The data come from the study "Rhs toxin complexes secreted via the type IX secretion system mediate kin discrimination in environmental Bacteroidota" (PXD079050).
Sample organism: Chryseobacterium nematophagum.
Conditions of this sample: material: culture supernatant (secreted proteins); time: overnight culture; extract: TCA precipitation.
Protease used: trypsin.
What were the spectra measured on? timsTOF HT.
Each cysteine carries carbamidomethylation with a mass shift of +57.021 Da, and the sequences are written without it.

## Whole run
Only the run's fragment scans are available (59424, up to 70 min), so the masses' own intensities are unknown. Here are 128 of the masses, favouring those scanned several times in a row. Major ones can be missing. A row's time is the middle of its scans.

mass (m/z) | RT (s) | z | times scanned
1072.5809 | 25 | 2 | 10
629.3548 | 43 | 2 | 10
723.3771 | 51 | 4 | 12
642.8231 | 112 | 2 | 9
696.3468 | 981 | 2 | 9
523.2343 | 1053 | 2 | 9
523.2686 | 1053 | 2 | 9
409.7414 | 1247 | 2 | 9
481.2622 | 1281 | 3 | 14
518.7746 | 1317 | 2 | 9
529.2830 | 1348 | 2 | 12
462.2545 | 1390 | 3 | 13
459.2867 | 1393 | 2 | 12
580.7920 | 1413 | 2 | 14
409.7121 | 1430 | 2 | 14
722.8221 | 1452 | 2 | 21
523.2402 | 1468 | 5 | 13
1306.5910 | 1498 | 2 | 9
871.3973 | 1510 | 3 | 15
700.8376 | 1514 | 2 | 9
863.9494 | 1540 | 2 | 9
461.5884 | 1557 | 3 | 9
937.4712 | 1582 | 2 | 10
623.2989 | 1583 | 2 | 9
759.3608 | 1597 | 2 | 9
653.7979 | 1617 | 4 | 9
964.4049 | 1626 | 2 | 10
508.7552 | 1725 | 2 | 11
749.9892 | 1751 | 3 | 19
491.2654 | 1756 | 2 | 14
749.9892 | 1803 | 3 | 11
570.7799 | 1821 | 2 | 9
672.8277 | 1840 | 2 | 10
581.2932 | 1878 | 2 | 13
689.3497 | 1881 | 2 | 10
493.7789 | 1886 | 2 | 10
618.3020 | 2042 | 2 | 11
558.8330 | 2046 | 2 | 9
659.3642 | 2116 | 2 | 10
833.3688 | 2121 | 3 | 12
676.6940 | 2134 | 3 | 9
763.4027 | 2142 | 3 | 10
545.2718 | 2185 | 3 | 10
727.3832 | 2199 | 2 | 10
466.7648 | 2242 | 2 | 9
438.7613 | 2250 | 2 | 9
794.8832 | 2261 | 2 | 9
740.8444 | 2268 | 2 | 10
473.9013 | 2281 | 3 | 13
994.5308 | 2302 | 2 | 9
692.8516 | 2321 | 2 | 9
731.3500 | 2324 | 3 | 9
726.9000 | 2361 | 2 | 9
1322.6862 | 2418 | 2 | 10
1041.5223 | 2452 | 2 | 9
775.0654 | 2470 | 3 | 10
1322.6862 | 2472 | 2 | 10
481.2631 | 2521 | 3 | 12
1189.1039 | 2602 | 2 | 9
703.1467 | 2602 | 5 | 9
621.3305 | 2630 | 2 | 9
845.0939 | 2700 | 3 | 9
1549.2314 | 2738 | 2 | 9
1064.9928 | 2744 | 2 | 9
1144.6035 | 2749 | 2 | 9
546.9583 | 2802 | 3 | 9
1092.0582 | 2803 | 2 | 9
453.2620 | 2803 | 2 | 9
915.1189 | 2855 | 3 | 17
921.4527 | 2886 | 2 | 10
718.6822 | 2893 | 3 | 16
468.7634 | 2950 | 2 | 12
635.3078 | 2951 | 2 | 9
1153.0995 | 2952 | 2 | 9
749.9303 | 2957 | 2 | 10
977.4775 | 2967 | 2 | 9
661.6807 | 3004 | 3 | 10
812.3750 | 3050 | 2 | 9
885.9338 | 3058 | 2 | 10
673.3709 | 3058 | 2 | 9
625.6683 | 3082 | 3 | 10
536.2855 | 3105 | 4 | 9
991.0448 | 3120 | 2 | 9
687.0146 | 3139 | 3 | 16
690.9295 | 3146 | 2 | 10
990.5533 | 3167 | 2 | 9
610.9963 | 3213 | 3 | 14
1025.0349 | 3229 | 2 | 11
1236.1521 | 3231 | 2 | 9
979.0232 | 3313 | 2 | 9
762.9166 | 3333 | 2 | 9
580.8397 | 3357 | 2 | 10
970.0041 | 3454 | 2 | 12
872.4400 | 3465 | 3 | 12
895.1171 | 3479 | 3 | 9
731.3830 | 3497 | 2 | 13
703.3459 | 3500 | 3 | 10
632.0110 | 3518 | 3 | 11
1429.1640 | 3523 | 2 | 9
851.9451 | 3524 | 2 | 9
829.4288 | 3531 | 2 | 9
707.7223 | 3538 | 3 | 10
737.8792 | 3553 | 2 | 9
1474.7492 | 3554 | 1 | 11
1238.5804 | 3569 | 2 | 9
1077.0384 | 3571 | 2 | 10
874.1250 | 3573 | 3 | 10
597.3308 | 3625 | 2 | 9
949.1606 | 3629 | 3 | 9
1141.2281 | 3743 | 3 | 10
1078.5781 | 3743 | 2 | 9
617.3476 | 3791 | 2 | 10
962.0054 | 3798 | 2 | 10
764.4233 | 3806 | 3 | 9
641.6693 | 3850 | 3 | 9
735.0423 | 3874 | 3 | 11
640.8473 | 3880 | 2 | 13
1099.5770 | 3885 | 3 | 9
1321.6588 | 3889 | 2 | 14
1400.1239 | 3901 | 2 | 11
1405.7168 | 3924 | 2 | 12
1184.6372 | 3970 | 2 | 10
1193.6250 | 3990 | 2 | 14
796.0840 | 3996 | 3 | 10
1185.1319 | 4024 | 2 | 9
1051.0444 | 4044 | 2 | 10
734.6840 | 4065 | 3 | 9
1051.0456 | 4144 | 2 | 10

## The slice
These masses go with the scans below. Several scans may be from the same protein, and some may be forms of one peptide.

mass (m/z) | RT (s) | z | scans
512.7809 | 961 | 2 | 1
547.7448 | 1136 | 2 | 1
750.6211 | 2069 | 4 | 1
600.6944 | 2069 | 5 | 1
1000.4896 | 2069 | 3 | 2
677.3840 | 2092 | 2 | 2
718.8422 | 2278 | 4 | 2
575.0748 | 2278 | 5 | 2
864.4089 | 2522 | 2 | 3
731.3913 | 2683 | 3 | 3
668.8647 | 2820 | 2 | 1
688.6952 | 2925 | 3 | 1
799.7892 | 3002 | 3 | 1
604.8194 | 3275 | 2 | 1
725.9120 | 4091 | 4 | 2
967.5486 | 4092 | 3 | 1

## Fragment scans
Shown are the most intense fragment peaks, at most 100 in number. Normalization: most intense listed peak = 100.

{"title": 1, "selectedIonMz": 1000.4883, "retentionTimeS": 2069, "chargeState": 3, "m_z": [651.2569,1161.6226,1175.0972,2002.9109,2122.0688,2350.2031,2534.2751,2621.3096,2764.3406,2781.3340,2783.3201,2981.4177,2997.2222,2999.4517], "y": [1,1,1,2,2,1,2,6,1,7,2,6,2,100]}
Fragment ions: 651.2569: b6; 1161.6226: y9; 1175.0972: y20++; 2122.0688: y18; 2534.2751: y22; 2621.3096: y23; 2781.3340: y24; 2999.4517: precursor
Proposed sequence: AFCSGQNLEEAFAVGKEHHDQDIIRK - low, 60%

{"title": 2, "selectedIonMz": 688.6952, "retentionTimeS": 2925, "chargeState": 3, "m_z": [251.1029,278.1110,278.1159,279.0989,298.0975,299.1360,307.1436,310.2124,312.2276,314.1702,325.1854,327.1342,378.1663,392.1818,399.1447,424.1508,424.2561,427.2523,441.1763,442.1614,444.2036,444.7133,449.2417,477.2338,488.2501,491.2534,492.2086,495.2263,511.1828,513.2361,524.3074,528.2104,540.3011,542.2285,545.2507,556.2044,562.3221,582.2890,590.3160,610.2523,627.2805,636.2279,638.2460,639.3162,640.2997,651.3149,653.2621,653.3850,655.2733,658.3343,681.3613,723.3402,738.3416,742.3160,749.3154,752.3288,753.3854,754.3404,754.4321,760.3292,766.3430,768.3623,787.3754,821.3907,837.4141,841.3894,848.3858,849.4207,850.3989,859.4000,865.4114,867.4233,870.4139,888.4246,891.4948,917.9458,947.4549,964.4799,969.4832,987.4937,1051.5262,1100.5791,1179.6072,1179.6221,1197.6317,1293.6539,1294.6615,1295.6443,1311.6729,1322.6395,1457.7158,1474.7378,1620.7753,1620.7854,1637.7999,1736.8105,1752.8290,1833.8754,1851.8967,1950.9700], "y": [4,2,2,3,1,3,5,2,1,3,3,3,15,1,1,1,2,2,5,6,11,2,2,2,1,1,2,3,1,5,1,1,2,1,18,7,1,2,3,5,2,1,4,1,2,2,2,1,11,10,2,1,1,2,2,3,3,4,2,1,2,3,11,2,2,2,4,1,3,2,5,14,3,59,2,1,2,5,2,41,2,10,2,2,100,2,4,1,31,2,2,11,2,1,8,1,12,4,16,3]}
Fragment ions: 251.1029: int. DY-CO; 278.1159: int. YN; 279.0989: int. DY; 298.0975: int. HC; 307.1436: y2; 310.2124: int. PLV; 312.2276: b3; 314.1702: int. VVD; 325.1854: int. NPL; 327.1342: int. YY; 378.1663: int. VDY; 399.1447: int. THC; 424.2561: int. NPLV; 427.2523: b4; 441.1763: int. YYN; 442.1614: int. DYY; 444.2036: y3; 444.7133: y7++; 477.2338: int. VVDY; 488.2501: int. YNPL; 540.3011: int. PLVTE; 545.2507: y4; 556.2044: int. DYYN; 562.3221: a5; 590.3160: b5; 653.3850: int. PLVTEI; 658.3343: y5; 753.3854: b6; 787.3754: y6; 849.4207: b7-H2O; 850.3989: b7-NH3; 867.4233: b7; 870.4139: y7-H2O; 888.4246: y7; 917.9458: y15-NH3++; 947.4549: b8-NH3; 964.4799: b8; 969.4832: y8-H2O; 987.4937: y8; 1100.5791: y9; 1179.6221: y10-H2O; 1197.6317: y10; 1293.6539: y11-H2O; 1311.6729: y11; 1457.7158: y12-NH3; 1474.7378: y12; 1620.7753: y13-NH3; 1637.7999: y13; 1752.8290: y14; 1833.8754: y15-H2O; 1851.8967: y15; 1950.9700: y16
Proposed sequence: IVVDYYNPLVTEITHCK - high, 99%

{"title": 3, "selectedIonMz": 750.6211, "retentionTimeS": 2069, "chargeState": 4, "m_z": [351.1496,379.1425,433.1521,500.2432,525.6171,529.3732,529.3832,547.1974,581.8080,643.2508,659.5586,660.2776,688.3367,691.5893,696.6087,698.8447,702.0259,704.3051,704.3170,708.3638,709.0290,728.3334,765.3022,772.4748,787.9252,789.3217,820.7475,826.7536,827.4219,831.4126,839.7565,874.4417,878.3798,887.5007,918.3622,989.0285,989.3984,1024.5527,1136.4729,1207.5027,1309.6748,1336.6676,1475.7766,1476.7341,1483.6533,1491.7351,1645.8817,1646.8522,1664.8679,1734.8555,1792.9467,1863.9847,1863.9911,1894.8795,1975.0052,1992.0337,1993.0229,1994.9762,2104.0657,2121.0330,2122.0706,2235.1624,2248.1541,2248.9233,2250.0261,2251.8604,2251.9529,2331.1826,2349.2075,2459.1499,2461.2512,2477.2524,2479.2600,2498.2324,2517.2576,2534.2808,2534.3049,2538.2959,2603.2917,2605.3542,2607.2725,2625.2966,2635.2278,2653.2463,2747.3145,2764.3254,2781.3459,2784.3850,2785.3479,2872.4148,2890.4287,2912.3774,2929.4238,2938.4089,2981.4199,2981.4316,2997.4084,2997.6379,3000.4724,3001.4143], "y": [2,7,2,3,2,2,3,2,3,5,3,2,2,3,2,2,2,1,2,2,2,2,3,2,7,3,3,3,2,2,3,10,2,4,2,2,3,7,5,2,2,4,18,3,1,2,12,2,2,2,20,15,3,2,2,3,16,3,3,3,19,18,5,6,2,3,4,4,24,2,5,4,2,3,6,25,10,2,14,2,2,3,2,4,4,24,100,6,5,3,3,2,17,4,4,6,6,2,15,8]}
Fragment ions: 351.1496: a3; 379.1425: b3; 433.1521: int. CSGQ; 525.6171: y13+++; 529.3832: y4; 765.3022: b7; 772.4748: y6; 787.9252: y13++; 874.4417: y23+++; 878.3798: b8; 887.5007: y7; 1024.5527: y8; 1136.4729: b10; 1207.5027: b11; 1475.7766: y12; 1645.8817: y14; 1792.9467: y15; 1863.9847: y16; 1975.0052: y17-H2O; 1993.0229: y17; 2104.0657: y18-H2O; 2122.0706: y18; 2235.1624: y19; 2331.1826: y20-H2O; 2349.2075: y20; 2477.2524: y21; 2517.2576: y22-NH3; 2534.2808: y22; 2603.2917: y23-H2O; 2764.3254: y24-NH3; 2781.3459: y24
Proposed sequence: AFCSGQNLEEAFAVGKEHHDQDIIRK - high, 99%

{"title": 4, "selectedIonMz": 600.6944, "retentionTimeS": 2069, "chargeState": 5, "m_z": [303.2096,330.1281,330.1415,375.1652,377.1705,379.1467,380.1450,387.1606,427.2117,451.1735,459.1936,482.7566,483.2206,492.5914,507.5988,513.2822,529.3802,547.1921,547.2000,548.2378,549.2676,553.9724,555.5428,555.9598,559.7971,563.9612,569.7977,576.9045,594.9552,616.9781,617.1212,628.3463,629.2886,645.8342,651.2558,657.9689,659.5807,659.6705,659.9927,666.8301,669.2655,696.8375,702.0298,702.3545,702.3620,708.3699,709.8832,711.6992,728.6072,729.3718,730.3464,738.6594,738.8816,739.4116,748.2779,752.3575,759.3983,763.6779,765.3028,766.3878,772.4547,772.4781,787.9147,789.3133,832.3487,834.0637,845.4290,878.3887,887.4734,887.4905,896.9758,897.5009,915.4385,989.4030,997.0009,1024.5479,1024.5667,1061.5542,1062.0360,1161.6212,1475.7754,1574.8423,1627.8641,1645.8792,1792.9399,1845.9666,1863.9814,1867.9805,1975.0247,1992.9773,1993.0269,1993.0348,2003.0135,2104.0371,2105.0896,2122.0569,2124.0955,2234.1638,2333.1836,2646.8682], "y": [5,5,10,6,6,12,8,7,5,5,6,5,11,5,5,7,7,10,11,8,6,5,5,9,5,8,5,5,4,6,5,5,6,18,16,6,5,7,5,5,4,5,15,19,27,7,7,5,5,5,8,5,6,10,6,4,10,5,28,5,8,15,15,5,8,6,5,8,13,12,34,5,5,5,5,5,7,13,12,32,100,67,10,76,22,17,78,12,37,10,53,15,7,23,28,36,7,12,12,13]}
Same neutral mass as scan 3, at another charge and at about the same time. Recurring here: that scan's y8, y12, y13++, y14, y15, y16, y17 and y18.
Fragment ions: 303.2096: y2; 330.1281: int. EEA; 379.1467: b3; 387.1606: int. SGQN; 492.5914: y12+++; 529.3802: y4; 645.8342: y10++; 651.2558: b6; 709.8832: y11++; 729.3718: y12-H2O++; 748.2779: b7-NH3; 765.3028: b7; 772.4781: y6; 787.9147: y13++; 845.4290: y22+++; 878.3887: b8; 887.4905: y7; 896.9758: y15++; 989.4030: b9-H2O; 997.0009: y17++; 1024.5479: y8; 1061.5542: y18++; 1161.6212: y9; 1475.7754: y12; 1574.8423: y13; 1627.8641: y14-H2O; 1645.8792: y14; 1792.9399: y15; 1845.9666: y16-H2O; 1863.9814: y16; 1975.0247: y17-H2O; 1993.0269: y17; 2104.0371: y18-H2O; 2122.0569: y18
Proposed sequence: AFCSGQNLEEAFAVGKEHHDQDIIRK - high, 99%

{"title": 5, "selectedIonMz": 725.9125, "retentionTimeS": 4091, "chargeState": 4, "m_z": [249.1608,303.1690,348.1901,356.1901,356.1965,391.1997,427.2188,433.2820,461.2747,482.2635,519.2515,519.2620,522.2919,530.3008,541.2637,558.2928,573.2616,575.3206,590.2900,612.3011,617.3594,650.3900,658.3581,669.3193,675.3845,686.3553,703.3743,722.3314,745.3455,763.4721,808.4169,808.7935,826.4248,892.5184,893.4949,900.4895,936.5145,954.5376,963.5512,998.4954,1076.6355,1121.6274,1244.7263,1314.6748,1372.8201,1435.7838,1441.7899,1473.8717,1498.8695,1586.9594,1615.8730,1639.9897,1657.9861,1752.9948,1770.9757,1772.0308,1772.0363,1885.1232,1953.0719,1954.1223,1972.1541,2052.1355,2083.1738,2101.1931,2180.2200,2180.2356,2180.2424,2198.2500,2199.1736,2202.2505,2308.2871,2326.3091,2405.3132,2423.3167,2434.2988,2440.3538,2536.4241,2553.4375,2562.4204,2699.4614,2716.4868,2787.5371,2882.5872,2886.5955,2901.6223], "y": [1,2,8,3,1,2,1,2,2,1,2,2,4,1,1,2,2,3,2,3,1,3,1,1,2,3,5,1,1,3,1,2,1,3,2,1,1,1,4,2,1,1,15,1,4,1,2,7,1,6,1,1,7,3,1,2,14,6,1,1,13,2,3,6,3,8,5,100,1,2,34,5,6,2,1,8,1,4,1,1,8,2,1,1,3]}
Fragment ions: 348.1901: b3; 356.1965: int. LNQ; 391.1997: int. YLN; 427.2188: int. PESL; 433.2820: a4; 461.2747: b4; 482.2635: int. PALAE; 522.2919: y4; 541.2637: int. PESLN; 558.2928: b5-NH3; 575.3206: b5; 612.3011: int. PESLNA; 650.3900: y5; 675.3845: a6; 686.3553: b6-NH3; 703.3743: b6; 763.4721: y6; 892.5184: y7; 963.5512: y8; 998.4954: b9-H2O; 1076.6355: y9; 1244.7263: y11; 1314.6748: b12; 1372.8201: y12; 1473.8717: y13; 1586.9594: y14; 1639.9897: y15-H2O; 1657.9861: y15; 1772.0308: y16; 1885.1232: y17; 1954.1223: y18-H2O; 1972.1541: y18; 2083.1738: y19-H2O; 2101.1931: y19; 2180.2356: y20-H2O; 2198.2500: y20; 2308.2871: y21-H2O; 2326.3091: y21; 2423.3167: y22-NH3; 2440.3538: y22; 2536.4241: y23-NH3; 2553.4375: y23; 2699.4614: y24-NH3; 2716.4868: y24; 2787.5371: y25
Proposed sequence: IAYLNQPESLNALTKPALAELKEFVK - high, 99%

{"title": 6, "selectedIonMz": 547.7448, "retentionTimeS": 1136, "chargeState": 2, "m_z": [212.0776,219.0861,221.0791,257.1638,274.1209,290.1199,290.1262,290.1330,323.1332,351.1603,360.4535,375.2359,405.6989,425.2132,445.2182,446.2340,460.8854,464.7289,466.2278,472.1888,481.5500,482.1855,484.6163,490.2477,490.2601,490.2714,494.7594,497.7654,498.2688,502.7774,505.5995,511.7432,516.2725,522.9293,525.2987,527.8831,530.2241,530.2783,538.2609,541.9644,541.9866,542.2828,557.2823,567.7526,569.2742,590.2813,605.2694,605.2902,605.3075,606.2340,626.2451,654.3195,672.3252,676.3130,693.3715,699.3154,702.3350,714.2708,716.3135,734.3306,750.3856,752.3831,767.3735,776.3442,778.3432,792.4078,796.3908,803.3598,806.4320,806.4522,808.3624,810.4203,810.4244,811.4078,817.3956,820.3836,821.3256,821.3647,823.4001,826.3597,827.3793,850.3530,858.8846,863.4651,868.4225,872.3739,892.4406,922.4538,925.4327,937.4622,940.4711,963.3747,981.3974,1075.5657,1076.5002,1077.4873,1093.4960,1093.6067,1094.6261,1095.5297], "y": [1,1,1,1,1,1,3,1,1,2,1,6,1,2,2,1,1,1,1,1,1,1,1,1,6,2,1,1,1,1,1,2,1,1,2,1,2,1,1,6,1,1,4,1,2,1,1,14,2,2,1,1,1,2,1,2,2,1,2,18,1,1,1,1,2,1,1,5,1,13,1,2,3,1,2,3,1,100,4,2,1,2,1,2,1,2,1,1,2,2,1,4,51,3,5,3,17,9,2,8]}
Fragment ions: 257.1638: y2-NH3; 274.1209: b2; 375.2359: y3; 472.1888: b4-H2O; 490.2601: y4; 605.2902: y5; 716.3135: y6-H2O; 734.3306: y6; 803.3598: y7-H2O; 821.3647: y7; 963.3747: y8-H2O; 981.3974: y8
Proposed sequence: LCSEDDTVR - high, 99%

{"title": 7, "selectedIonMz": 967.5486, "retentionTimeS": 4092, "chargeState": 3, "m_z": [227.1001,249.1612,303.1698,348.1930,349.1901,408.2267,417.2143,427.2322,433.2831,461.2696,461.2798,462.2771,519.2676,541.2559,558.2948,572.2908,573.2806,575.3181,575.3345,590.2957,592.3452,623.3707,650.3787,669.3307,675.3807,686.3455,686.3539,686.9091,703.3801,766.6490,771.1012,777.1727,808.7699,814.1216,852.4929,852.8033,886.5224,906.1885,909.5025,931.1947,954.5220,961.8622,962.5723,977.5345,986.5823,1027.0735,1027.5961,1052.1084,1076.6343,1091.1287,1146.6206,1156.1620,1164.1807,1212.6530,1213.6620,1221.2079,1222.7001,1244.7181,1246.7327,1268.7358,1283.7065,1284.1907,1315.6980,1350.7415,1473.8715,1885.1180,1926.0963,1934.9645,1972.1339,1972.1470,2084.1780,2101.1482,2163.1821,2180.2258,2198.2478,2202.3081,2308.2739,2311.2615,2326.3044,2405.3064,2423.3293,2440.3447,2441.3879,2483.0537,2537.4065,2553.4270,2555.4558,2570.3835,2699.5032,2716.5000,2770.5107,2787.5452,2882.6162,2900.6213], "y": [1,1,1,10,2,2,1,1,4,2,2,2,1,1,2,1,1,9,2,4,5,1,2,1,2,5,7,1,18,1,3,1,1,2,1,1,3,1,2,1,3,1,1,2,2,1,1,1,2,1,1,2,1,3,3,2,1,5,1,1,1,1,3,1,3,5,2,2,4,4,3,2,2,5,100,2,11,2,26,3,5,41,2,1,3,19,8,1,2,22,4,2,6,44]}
The same neutral mass as scan 5, at another charge and at about the same time. The peaks in common include scan 5's y17, y18, y20, y21, y22, y23, y24 and y25.
Fragment ions: 348.1930: b3; 433.2831: a4; 461.2798: b4; 558.2948: b5-NH3; 575.3181: b5; 650.3787: y5; 675.3807: a6; 686.3539: b6-NH3; 686.9091: y12++; 703.3801: b6; 886.5224: y16++; 961.8622: precursor-NH3+++; 986.5823: y18++; 1076.6343: y9; 1244.7181: y11; 1473.8715: y13; 1885.1180: y17; 1972.1470: y18; 2084.1780: y19-NH3; 2180.2258: y20-H2O; 2198.2478: y20; 2308.2739: y21-H2O; 2326.3044: y21; 2423.3293: y22-NH3; 2440.3447: y22; 2553.4270: y23; 2699.5032: y24-NH3; 2716.5000: y24; 2770.5107: y25-NH3; 2787.5452: y25; 2900.6213: precursor
Proposed sequence: IAYLNQPESLNALTKPALAELKEFVK - high, 99%

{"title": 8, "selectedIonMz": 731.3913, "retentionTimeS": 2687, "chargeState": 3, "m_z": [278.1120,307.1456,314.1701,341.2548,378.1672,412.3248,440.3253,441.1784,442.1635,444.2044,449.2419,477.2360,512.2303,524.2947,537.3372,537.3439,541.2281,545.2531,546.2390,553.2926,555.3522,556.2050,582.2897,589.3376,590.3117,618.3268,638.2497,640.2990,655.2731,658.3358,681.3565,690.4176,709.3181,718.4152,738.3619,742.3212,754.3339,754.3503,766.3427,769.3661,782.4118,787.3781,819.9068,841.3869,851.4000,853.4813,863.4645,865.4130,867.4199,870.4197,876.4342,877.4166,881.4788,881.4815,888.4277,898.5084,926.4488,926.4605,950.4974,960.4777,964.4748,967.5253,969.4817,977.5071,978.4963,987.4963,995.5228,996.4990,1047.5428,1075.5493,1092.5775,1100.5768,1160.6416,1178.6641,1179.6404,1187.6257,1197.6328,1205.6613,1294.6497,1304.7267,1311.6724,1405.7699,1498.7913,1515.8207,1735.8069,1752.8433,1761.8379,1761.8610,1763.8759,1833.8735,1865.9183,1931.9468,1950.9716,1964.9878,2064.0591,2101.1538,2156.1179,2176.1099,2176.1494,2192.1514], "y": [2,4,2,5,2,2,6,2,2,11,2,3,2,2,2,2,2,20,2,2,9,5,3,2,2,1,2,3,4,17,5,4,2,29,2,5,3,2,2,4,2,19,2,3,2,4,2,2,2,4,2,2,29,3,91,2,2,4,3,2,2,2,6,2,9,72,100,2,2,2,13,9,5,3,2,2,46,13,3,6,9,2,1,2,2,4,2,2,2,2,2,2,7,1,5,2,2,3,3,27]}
Against scan 2, this peptide measures about 128.09 Da heavier. Shared peaks include that scan's y6, y7, y8, y9, y10, y11, y14 and y16. Shifted by that mass: scan 2's b3 to 440.3253 (b4 here), b4 to 555.3522 (b5 here), b5 to 718.4152 (b6 here), b6 to 881.4788 (b7 here), b7 to 995.5228 (b8 here).
Fragment ions: 278.1120: int. YN; 307.1456: y2; 314.1701: int. VVD; 341.2548: b3; 378.1672: int. VDY; 440.3253: b4; 441.1784: int. YYN; 442.1635: int. DYY; 444.2044: y3; 477.2360: int. VVDY; 512.2303: int. ITHC; 537.3372: b5-H2O; 541.2281: int. VDYY; 545.2531: y4; 555.3522: b5; 556.2050: int. DYYN; 590.3117: y10-H2O++; 658.3358: y5; 690.4176: a6; 718.4152: b6; 769.3661: y6-H2O; 787.3781: y6; 853.4813: a7; 863.4645: b7-H2O; 870.4197: y7-H2O; 881.4788: b7; 888.4277: y7; 926.4488: y15++; 967.5253: a8; 969.4817: y8-H2O; 977.5071: b8-H2O; 978.4963: b8-NH3; 987.4963: y8; 995.5228: b8; 1075.5493: b9-NH3; 1092.5775: b9; 1100.5768: y9; 1197.6328: y10; 1205.6613: b10; 1294.6497: y11-NH3; 1304.7267: b11; 1311.6724: y11; 1405.7699: b12; 1735.8069: y14-NH3; 1752.8433: y14; 1833.8735: y15-H2O; 1950.9716: y16; 2064.0591: y17; 2192.1514: precursor
Proposed sequence: KIVVDYYNPLVTEITHCK - high, 99%

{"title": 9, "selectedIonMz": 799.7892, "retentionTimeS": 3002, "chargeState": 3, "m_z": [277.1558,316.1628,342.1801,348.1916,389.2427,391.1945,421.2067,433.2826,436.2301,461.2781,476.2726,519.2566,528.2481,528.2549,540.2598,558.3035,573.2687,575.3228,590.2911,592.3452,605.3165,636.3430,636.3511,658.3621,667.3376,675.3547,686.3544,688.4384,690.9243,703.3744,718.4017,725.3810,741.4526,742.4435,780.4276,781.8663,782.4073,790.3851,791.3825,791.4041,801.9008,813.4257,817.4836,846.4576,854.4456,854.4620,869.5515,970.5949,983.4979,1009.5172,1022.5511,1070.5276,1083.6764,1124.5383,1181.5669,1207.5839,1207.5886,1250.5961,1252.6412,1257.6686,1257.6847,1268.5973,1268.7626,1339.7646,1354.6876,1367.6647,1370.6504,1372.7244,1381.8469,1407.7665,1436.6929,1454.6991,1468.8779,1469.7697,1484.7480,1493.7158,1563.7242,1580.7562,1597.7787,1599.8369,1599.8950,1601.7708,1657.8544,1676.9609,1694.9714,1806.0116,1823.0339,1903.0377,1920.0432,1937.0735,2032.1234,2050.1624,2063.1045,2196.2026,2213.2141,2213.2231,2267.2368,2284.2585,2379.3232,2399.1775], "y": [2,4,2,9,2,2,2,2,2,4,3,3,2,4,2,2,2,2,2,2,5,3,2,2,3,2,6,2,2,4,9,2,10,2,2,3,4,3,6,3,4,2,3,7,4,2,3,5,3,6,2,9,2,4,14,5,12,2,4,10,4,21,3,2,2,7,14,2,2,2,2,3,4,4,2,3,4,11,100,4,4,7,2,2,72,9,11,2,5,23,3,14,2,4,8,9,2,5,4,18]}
Compared with scan 5, the neutral mass is about 503.28 Da lighter. Recurring here: scan 5's b3, b4, b5 and b6. Moved by the same mass: that scan's y7 to 389.2427 (y3 here), y11 to 741.4526 (y7 here), y12 to 869.5515 (y8 here), y13 to 970.5949 (y9 here), y14 to 1083.6764 (y10 here).
Fragment ions: 348.1916: b3; 389.2427: y3; 433.2826: a4; 461.2781: b4; 519.2566: int. YLNQ; 575.3228: b5; 686.3544: b6-NH3; 703.3744: b6; 741.4526: y7; 869.5515: y8; 970.5949: y9; 1083.6764: y10; 1268.7626: y12; 1381.8469: y13; 1468.8779: y14; 1676.9609: y16-H2O; 1694.9714: y16; 1806.0116: y17-NH3; 1823.0339: y17; 1937.0735: y18; 2050.1624: y19; 2196.2026: y20-NH3; 2213.2141: y20; 2267.2368: y21-NH3; 2284.2585: y21
Proposed sequence: IAYLNQPESLNALTKPALAELK - high, 99%
Apparently also in the isolation window: NLYHSEAFSINFR, charge 2, m/z 799.39; its peaks: 436.2301: y3; 528.2549: b4; 636.3511: y5; 983.4979: y8; 1070.5276: y9; 1207.5886: y10; 1370.6504: y11

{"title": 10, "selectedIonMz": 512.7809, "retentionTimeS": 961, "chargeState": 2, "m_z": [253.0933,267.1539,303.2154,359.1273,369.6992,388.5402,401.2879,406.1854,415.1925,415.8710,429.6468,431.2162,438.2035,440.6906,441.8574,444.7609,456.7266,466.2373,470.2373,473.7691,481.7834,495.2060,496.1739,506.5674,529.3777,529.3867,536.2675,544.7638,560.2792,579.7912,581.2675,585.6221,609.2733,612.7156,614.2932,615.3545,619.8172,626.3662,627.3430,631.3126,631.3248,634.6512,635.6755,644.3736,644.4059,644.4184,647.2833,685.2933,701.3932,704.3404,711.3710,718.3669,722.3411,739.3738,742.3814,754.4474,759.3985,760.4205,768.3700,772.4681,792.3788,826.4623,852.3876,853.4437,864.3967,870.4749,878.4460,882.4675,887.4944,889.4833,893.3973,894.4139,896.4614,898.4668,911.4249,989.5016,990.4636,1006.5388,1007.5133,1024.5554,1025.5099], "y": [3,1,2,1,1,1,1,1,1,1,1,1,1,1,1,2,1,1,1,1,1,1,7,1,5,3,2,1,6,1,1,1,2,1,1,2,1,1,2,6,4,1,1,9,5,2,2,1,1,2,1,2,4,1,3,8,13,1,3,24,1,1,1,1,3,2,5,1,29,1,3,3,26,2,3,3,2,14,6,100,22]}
Relative to scan 4, the neutral mass is about 1974.89 Da lighter. The peaks in common include scan 4's y2, y4, y6 and y7.
Fragment ions: 253.0933: b2; 303.2154: y2; 431.2162: b7-NH3++; 496.1739: b4; 529.3777: y4; 581.2675: a5; 609.2733: b5; 644.4059: y5; 704.3404: b6-H2O; 722.3411: b6; 754.4474: y6-H2O; 772.4681: y6; 870.4749: y7-NH3; 878.4460: b7; 887.4944: y7; 1024.5554: precursor
Proposed sequence: HDQDIIRK - high, 99%

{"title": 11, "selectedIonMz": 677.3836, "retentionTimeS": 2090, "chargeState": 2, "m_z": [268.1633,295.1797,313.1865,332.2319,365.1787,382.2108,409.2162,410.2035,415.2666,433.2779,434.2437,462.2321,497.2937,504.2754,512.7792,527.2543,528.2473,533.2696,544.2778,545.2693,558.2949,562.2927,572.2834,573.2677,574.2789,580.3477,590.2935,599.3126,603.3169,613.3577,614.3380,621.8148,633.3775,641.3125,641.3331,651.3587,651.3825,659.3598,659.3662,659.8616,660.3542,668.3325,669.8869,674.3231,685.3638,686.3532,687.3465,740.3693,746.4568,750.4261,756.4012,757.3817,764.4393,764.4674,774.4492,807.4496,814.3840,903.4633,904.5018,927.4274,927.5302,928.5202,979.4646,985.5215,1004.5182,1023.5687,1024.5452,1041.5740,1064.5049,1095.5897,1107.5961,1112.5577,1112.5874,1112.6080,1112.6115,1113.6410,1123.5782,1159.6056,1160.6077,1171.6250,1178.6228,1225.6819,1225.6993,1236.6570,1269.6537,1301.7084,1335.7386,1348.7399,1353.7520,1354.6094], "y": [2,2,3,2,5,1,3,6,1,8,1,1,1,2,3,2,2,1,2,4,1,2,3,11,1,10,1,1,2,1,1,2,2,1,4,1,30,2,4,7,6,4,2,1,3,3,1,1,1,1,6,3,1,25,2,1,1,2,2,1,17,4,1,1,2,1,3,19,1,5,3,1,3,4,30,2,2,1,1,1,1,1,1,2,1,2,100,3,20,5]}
Fragment ions: 295.1797: b3-H2O; 313.1865: b3; 332.2319: y3; 409.2162: b4-H2O; 410.2035: b4-NH3; 415.2666: y4-H2O; 433.2779: y4; 434.2437: int. FTGK; 462.2321: int. LANY; 512.7792: y9-NH3++; 572.2834: b5-H2O; 573.2677: b5-NH3; 580.3477: y5; 590.2935: b5; 613.3577: y11++; 633.3775: y6-H2O; 651.3825: y6; 685.3638: b6-H2O; 686.3532: b6-NH3; 746.4568: y7-H2O; 756.4012: b7-H2O; 757.3817: b7-NH3; 764.4674: y7; 927.5302: y8; 1004.5182: b9-H2O; 1023.5687: y9-H2O; 1024.5452: y9-NH3; 1041.5740: y9; 1095.5897: y10-NH3; 1112.6115: y10; 1225.6993: y11; 1353.7520: precursor
Proposed sequence: QLANYLAFTGKK - high, 99%

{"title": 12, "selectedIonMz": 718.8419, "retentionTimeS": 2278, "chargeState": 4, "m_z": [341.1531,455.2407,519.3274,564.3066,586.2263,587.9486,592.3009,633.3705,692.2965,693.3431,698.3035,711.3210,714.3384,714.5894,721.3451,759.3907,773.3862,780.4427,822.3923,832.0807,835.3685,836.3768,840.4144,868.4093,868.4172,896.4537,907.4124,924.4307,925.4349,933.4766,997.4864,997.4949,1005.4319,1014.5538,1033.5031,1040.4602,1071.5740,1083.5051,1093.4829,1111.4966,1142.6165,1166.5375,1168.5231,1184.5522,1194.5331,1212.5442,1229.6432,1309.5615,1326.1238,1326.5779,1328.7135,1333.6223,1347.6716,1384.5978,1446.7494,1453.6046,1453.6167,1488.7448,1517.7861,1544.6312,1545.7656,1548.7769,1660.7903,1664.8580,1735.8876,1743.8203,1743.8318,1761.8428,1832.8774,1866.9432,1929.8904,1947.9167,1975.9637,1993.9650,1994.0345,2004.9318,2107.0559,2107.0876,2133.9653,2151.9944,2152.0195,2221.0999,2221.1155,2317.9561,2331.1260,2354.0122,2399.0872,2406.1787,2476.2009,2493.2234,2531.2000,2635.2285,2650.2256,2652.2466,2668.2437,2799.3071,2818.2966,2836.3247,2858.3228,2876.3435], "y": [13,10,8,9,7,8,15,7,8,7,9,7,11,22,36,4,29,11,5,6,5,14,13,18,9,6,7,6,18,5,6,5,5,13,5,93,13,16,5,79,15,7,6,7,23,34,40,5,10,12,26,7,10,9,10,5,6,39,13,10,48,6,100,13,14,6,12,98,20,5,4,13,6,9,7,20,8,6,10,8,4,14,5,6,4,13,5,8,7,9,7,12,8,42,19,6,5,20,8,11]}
Fragment ions: 714.3384: precursor-NH3++++; 714.5894: precursor-NH3++++ isotope; 759.3907: y6; 896.4537: y7; 997.4864: y17++; 1033.5031: y8; 1347.6716: y11; 1446.7494: y12; 1517.7861: y13; 1664.8580: y14; 1735.8876: y15; 1975.9637: y17-H2O; 1993.9650: y17; 2107.0559: y18; 2221.0999: y19; 2331.1260: y20-H2O; 2406.1787: y21; 2476.2009: y22-NH3; 2493.2234: y22; 2635.2285: y23-H2O
Proposed sequence: AFCSGQNLEEAFAVGKEHHDQDIIR as its M+1 isotope - low, 45%; alternatively AFCSGQN[+0.9840]LEEAFAVGKEHHDQDIIR - very low, 35%; alternatively AFCSGQ[+0.9840]NLEEAFAVGKEHHDQDIIR - very low, 10%
Deamidation and a 13C precursor both add about 1 Da.

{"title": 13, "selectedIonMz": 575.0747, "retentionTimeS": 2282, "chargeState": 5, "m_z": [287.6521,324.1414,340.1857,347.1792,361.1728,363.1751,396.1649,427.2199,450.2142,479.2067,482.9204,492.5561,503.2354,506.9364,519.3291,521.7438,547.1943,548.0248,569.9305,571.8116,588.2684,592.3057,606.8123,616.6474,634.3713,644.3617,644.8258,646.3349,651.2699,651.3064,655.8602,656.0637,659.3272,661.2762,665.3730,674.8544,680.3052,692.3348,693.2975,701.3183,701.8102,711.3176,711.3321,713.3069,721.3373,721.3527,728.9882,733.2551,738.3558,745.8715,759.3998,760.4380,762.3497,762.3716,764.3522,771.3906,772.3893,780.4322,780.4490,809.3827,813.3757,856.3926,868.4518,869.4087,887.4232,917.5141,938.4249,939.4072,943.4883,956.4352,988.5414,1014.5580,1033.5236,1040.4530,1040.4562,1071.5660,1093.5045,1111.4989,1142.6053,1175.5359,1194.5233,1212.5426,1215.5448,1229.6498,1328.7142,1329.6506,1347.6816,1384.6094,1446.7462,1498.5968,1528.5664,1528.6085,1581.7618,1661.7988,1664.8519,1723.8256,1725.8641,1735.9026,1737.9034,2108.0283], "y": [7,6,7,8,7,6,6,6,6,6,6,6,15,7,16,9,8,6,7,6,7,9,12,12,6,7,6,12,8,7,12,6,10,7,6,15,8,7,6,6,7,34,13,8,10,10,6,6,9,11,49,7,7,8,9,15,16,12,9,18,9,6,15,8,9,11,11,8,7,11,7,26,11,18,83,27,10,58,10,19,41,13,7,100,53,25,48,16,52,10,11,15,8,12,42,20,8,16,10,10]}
Relative to scan 4, this peptide measures about 128.10 Da lighter. Moved by the same mass: that scan's y7 to 759.3998 (y6 here), y9 to 1033.5236 (y8 here), y12 to 1347.6816 (y11 here), y13 to 1446.7462 (y12 here), y15 to 1664.8519 (y14 here).
Fragment ions: 482.9204: y12+++; 644.3617: y5; 759.3998: y6; 868.4518: y15++; 1033.5236: y8; 1329.6506: y11-H2O; 1347.6816: y11; 1446.7462: y12; 1664.8519: y14; 1735.9026: y15
Proposed sequence: AFCSGQNLEEAFAVGKEHHDQDIIR - fairly high, 90%

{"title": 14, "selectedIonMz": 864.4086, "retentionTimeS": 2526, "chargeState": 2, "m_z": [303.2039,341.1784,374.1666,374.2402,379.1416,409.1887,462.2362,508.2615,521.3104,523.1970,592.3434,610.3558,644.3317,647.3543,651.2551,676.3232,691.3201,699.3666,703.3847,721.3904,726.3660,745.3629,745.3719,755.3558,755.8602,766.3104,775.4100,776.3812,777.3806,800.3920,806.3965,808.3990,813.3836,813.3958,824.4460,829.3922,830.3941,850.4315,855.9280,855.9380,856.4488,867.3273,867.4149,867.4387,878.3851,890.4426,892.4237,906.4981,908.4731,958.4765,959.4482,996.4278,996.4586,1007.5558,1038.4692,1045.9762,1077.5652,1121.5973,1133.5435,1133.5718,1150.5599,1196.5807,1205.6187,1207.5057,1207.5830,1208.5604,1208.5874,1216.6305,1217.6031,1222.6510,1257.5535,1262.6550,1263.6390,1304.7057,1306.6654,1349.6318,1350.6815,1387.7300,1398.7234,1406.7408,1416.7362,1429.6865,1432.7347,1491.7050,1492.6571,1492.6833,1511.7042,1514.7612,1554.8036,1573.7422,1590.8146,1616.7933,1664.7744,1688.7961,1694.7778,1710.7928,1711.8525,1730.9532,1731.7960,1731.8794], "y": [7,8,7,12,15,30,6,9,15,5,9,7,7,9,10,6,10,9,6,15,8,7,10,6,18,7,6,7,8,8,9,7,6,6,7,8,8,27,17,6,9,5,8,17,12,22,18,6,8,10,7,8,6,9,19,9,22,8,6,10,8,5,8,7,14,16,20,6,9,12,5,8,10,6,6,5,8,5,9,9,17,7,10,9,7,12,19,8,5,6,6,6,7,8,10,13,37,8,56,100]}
Compared with scan 4, the neutral mass is about 1271.63 Da lighter. The peaks in common include that scan's b3, b6 and b8. Moved by the same mass: scan 4's y13 to 303.2039 (y3 here), y14 to 374.2402 (y4 here), y15 to 521.3104 (y5 here), y16 to 592.3434 (y6 here), y17 to 721.3904 (y7 here).
Fragment ions: 303.2039: y3; 374.2402: y4; 379.1416: b3; 521.3104: y5; 523.1970: b5; 592.3434: y6; 651.2551: b6; 703.3847: y7-H2O; 721.3904: y7; 755.3558: y14++; 850.4315: y8; 878.3851: b8; 1077.5652: y10; 1205.6187: y11; 1207.5057: b11; 1262.6550: y12; 1491.7050: y14-H2O; 1492.6833: y14-NH3
Proposed sequence: AFCSGQNLEEAFAVGK - high, 99%

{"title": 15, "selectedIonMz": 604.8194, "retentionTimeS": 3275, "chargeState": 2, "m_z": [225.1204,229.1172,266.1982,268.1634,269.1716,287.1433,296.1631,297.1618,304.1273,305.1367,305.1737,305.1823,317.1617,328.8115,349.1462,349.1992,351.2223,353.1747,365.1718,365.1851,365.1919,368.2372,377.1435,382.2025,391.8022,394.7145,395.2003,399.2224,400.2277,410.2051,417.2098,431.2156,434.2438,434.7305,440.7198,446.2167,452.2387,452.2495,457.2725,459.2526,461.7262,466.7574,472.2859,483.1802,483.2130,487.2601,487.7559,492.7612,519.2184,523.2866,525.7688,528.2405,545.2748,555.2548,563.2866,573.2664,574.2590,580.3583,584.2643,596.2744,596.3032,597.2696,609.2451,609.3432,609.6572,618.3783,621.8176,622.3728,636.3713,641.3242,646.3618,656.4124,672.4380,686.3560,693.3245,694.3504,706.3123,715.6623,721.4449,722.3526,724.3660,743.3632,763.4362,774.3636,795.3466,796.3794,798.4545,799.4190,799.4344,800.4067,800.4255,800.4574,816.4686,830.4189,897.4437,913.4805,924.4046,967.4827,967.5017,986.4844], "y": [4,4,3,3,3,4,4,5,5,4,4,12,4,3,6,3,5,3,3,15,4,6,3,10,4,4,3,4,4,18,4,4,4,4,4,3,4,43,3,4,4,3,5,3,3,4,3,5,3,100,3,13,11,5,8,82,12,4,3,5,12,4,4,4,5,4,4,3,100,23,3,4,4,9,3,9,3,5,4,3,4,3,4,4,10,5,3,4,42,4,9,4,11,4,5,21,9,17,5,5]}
Fragment ions: 225.1204: b2; 268.1634: a3; 296.1631: b3; 305.1823: y3; 410.2051: b4; 434.2438: y4-H2O; 452.2495: y4; 492.7612: y9++; 523.2866: y5; 545.2748: a5; 555.2548: b5-H2O; 573.2664: b5; 596.3032: precursor-NH3++; 636.3713: y6; 686.3560: b6; 799.4344: y7; 913.4805: y8; 967.4827: y9-NH3
Proposed sequence: [-17.0265]-QLANYLAFTGK - high, 99%

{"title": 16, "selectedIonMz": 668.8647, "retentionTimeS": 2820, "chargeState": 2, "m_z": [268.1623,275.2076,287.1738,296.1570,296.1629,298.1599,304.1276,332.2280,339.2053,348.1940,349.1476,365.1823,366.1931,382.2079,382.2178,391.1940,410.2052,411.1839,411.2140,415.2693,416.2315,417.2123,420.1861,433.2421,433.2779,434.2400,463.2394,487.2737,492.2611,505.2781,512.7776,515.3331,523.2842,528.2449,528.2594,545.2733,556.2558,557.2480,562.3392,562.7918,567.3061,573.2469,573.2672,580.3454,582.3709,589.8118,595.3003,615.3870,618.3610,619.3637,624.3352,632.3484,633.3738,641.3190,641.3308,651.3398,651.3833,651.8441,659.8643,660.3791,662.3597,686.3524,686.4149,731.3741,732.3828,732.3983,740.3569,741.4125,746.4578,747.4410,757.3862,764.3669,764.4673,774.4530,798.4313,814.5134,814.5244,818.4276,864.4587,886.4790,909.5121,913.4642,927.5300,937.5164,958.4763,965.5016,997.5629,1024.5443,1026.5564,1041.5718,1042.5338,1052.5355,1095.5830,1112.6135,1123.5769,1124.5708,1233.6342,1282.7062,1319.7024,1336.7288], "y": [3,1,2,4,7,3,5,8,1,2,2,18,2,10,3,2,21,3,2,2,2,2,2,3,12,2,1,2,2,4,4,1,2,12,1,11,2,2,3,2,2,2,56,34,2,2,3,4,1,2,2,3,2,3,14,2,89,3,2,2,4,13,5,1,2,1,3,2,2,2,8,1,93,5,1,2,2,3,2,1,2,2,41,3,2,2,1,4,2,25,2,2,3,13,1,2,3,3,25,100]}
Compared with scan 11, this peptide measures about 17.04 Da lighter. Shared peaks include scan 11's y3, y4, y5, y6, y7, y8, y9 and y10. Moved by the same mass: scan 11's b5 to 573.2672.
Fragment ions: 268.1623: a3; 275.2076: y2; 287.1738: int. TGK; 296.1629: b3; 332.2280: y3; 348.1940: int. YLA; 382.2079: a4; 410.2052: b4; 415.2693: y4-H2O; 433.2421: int. LAFT; 433.2779: y4; 434.2400: int. FTGK; 512.7776: y9-NH3++; 545.2733: a5; 562.3392: y5-H2O; 573.2672: b5; 580.3454: y5; 633.3738: y6-H2O; 651.3833: y6; 659.8643: precursor-H2O++; 686.3524: b6; 740.3569: b7-NH3; 746.4578: y7-H2O; 747.4410: y7-NH3; 757.3862: b7; 764.4673: y7; 909.5121: y8-H2O; 927.5300: y8; 1024.5443: y9-NH3; 1041.5718: y9; 1095.5830: y10-NH3; 1112.6135: y10; 1336.7288: precursor
Proposed sequence: [-17.0265]-QLANYLAFTGKK - high, 99%

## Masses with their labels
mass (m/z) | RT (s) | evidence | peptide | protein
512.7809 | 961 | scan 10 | HDQDIIRK | Enoyl-CoA hydratase (A0A3M7LEN0)
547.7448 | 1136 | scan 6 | LCSEDDTVR | Enoyl-CoA hydratase (A0A3M7LEN0)
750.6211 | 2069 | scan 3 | AFCSGQNLEEAFAVGKEHHDQDIIRK | Enoyl-CoA hydratase (A0A3M7LEN0)
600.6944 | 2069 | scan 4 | AFCSGQNLEEAFAVGKEHHDQDIIRK | Enoyl-CoA hydratase (A0A3M7LEN0)
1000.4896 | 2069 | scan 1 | AFCSGQNLEEAFAVGKEHHDQDIIRK (uncertain) | Enoyl-CoA hydratase (A0A3M7LEN0), if the peptide is right
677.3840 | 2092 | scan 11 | QLANYLAFTGKK | Enoyl-CoA hydratase (A0A3M7LEN0)
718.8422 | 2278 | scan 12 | AFCSGQNLEEAFAVGKEHHDQDIIR as its M+1 isotope (uncertain) | Enoyl-CoA hydratase (A0A3M7LEN0)
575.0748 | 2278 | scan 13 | AFCSGQNLEEAFAVGKEHHDQDIIR | Enoyl-CoA hydratase (A0A3M7LEN0)
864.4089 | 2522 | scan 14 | AFCSGQNLEEAFAVGK | Enoyl-CoA hydratase (A0A3M7LEN0)
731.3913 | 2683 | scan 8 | KIVVDYYNPLVTEITHCK | Enoyl-CoA hydratase (A0A3M7LEN0)
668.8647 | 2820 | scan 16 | [-17.0265]-QLANYLAFTGKK | Enoyl-CoA hydratase (A0A3M7LEN0)
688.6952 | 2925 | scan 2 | IVVDYYNPLVTEITHCK | Enoyl-CoA hydratase (A0A3M7LEN0)
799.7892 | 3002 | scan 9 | IAYLNQPESLNALTKPALAELK | Enoyl-CoA hydratase (A0A3M7LEN0)
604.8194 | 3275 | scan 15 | [-17.0265]-QLANYLAFTGK | Enoyl-CoA hydratase (A0A3M7LEN0)
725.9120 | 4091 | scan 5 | IAYLNQPESLNALTKPALAELKEFVK | Enoyl-CoA hydratase (A0A3M7LEN0)
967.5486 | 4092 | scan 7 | IAYLNQPESLNALTKPALAELKEFVK | Enoyl-CoA hydratase (A0A3M7LEN0)

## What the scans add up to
- Scans 2, 3, 4, 5, 6, 7, 8, 9, 10, 11, 12, 13, 14, 15 and 16: 11 peptides of Enoyl-CoA hydratase (D1632_04580, A0A3M7LEN0). These scans cover residues 17-51, 61-103 and 162-173 of its 266 residues. Scan 1 may belong here too.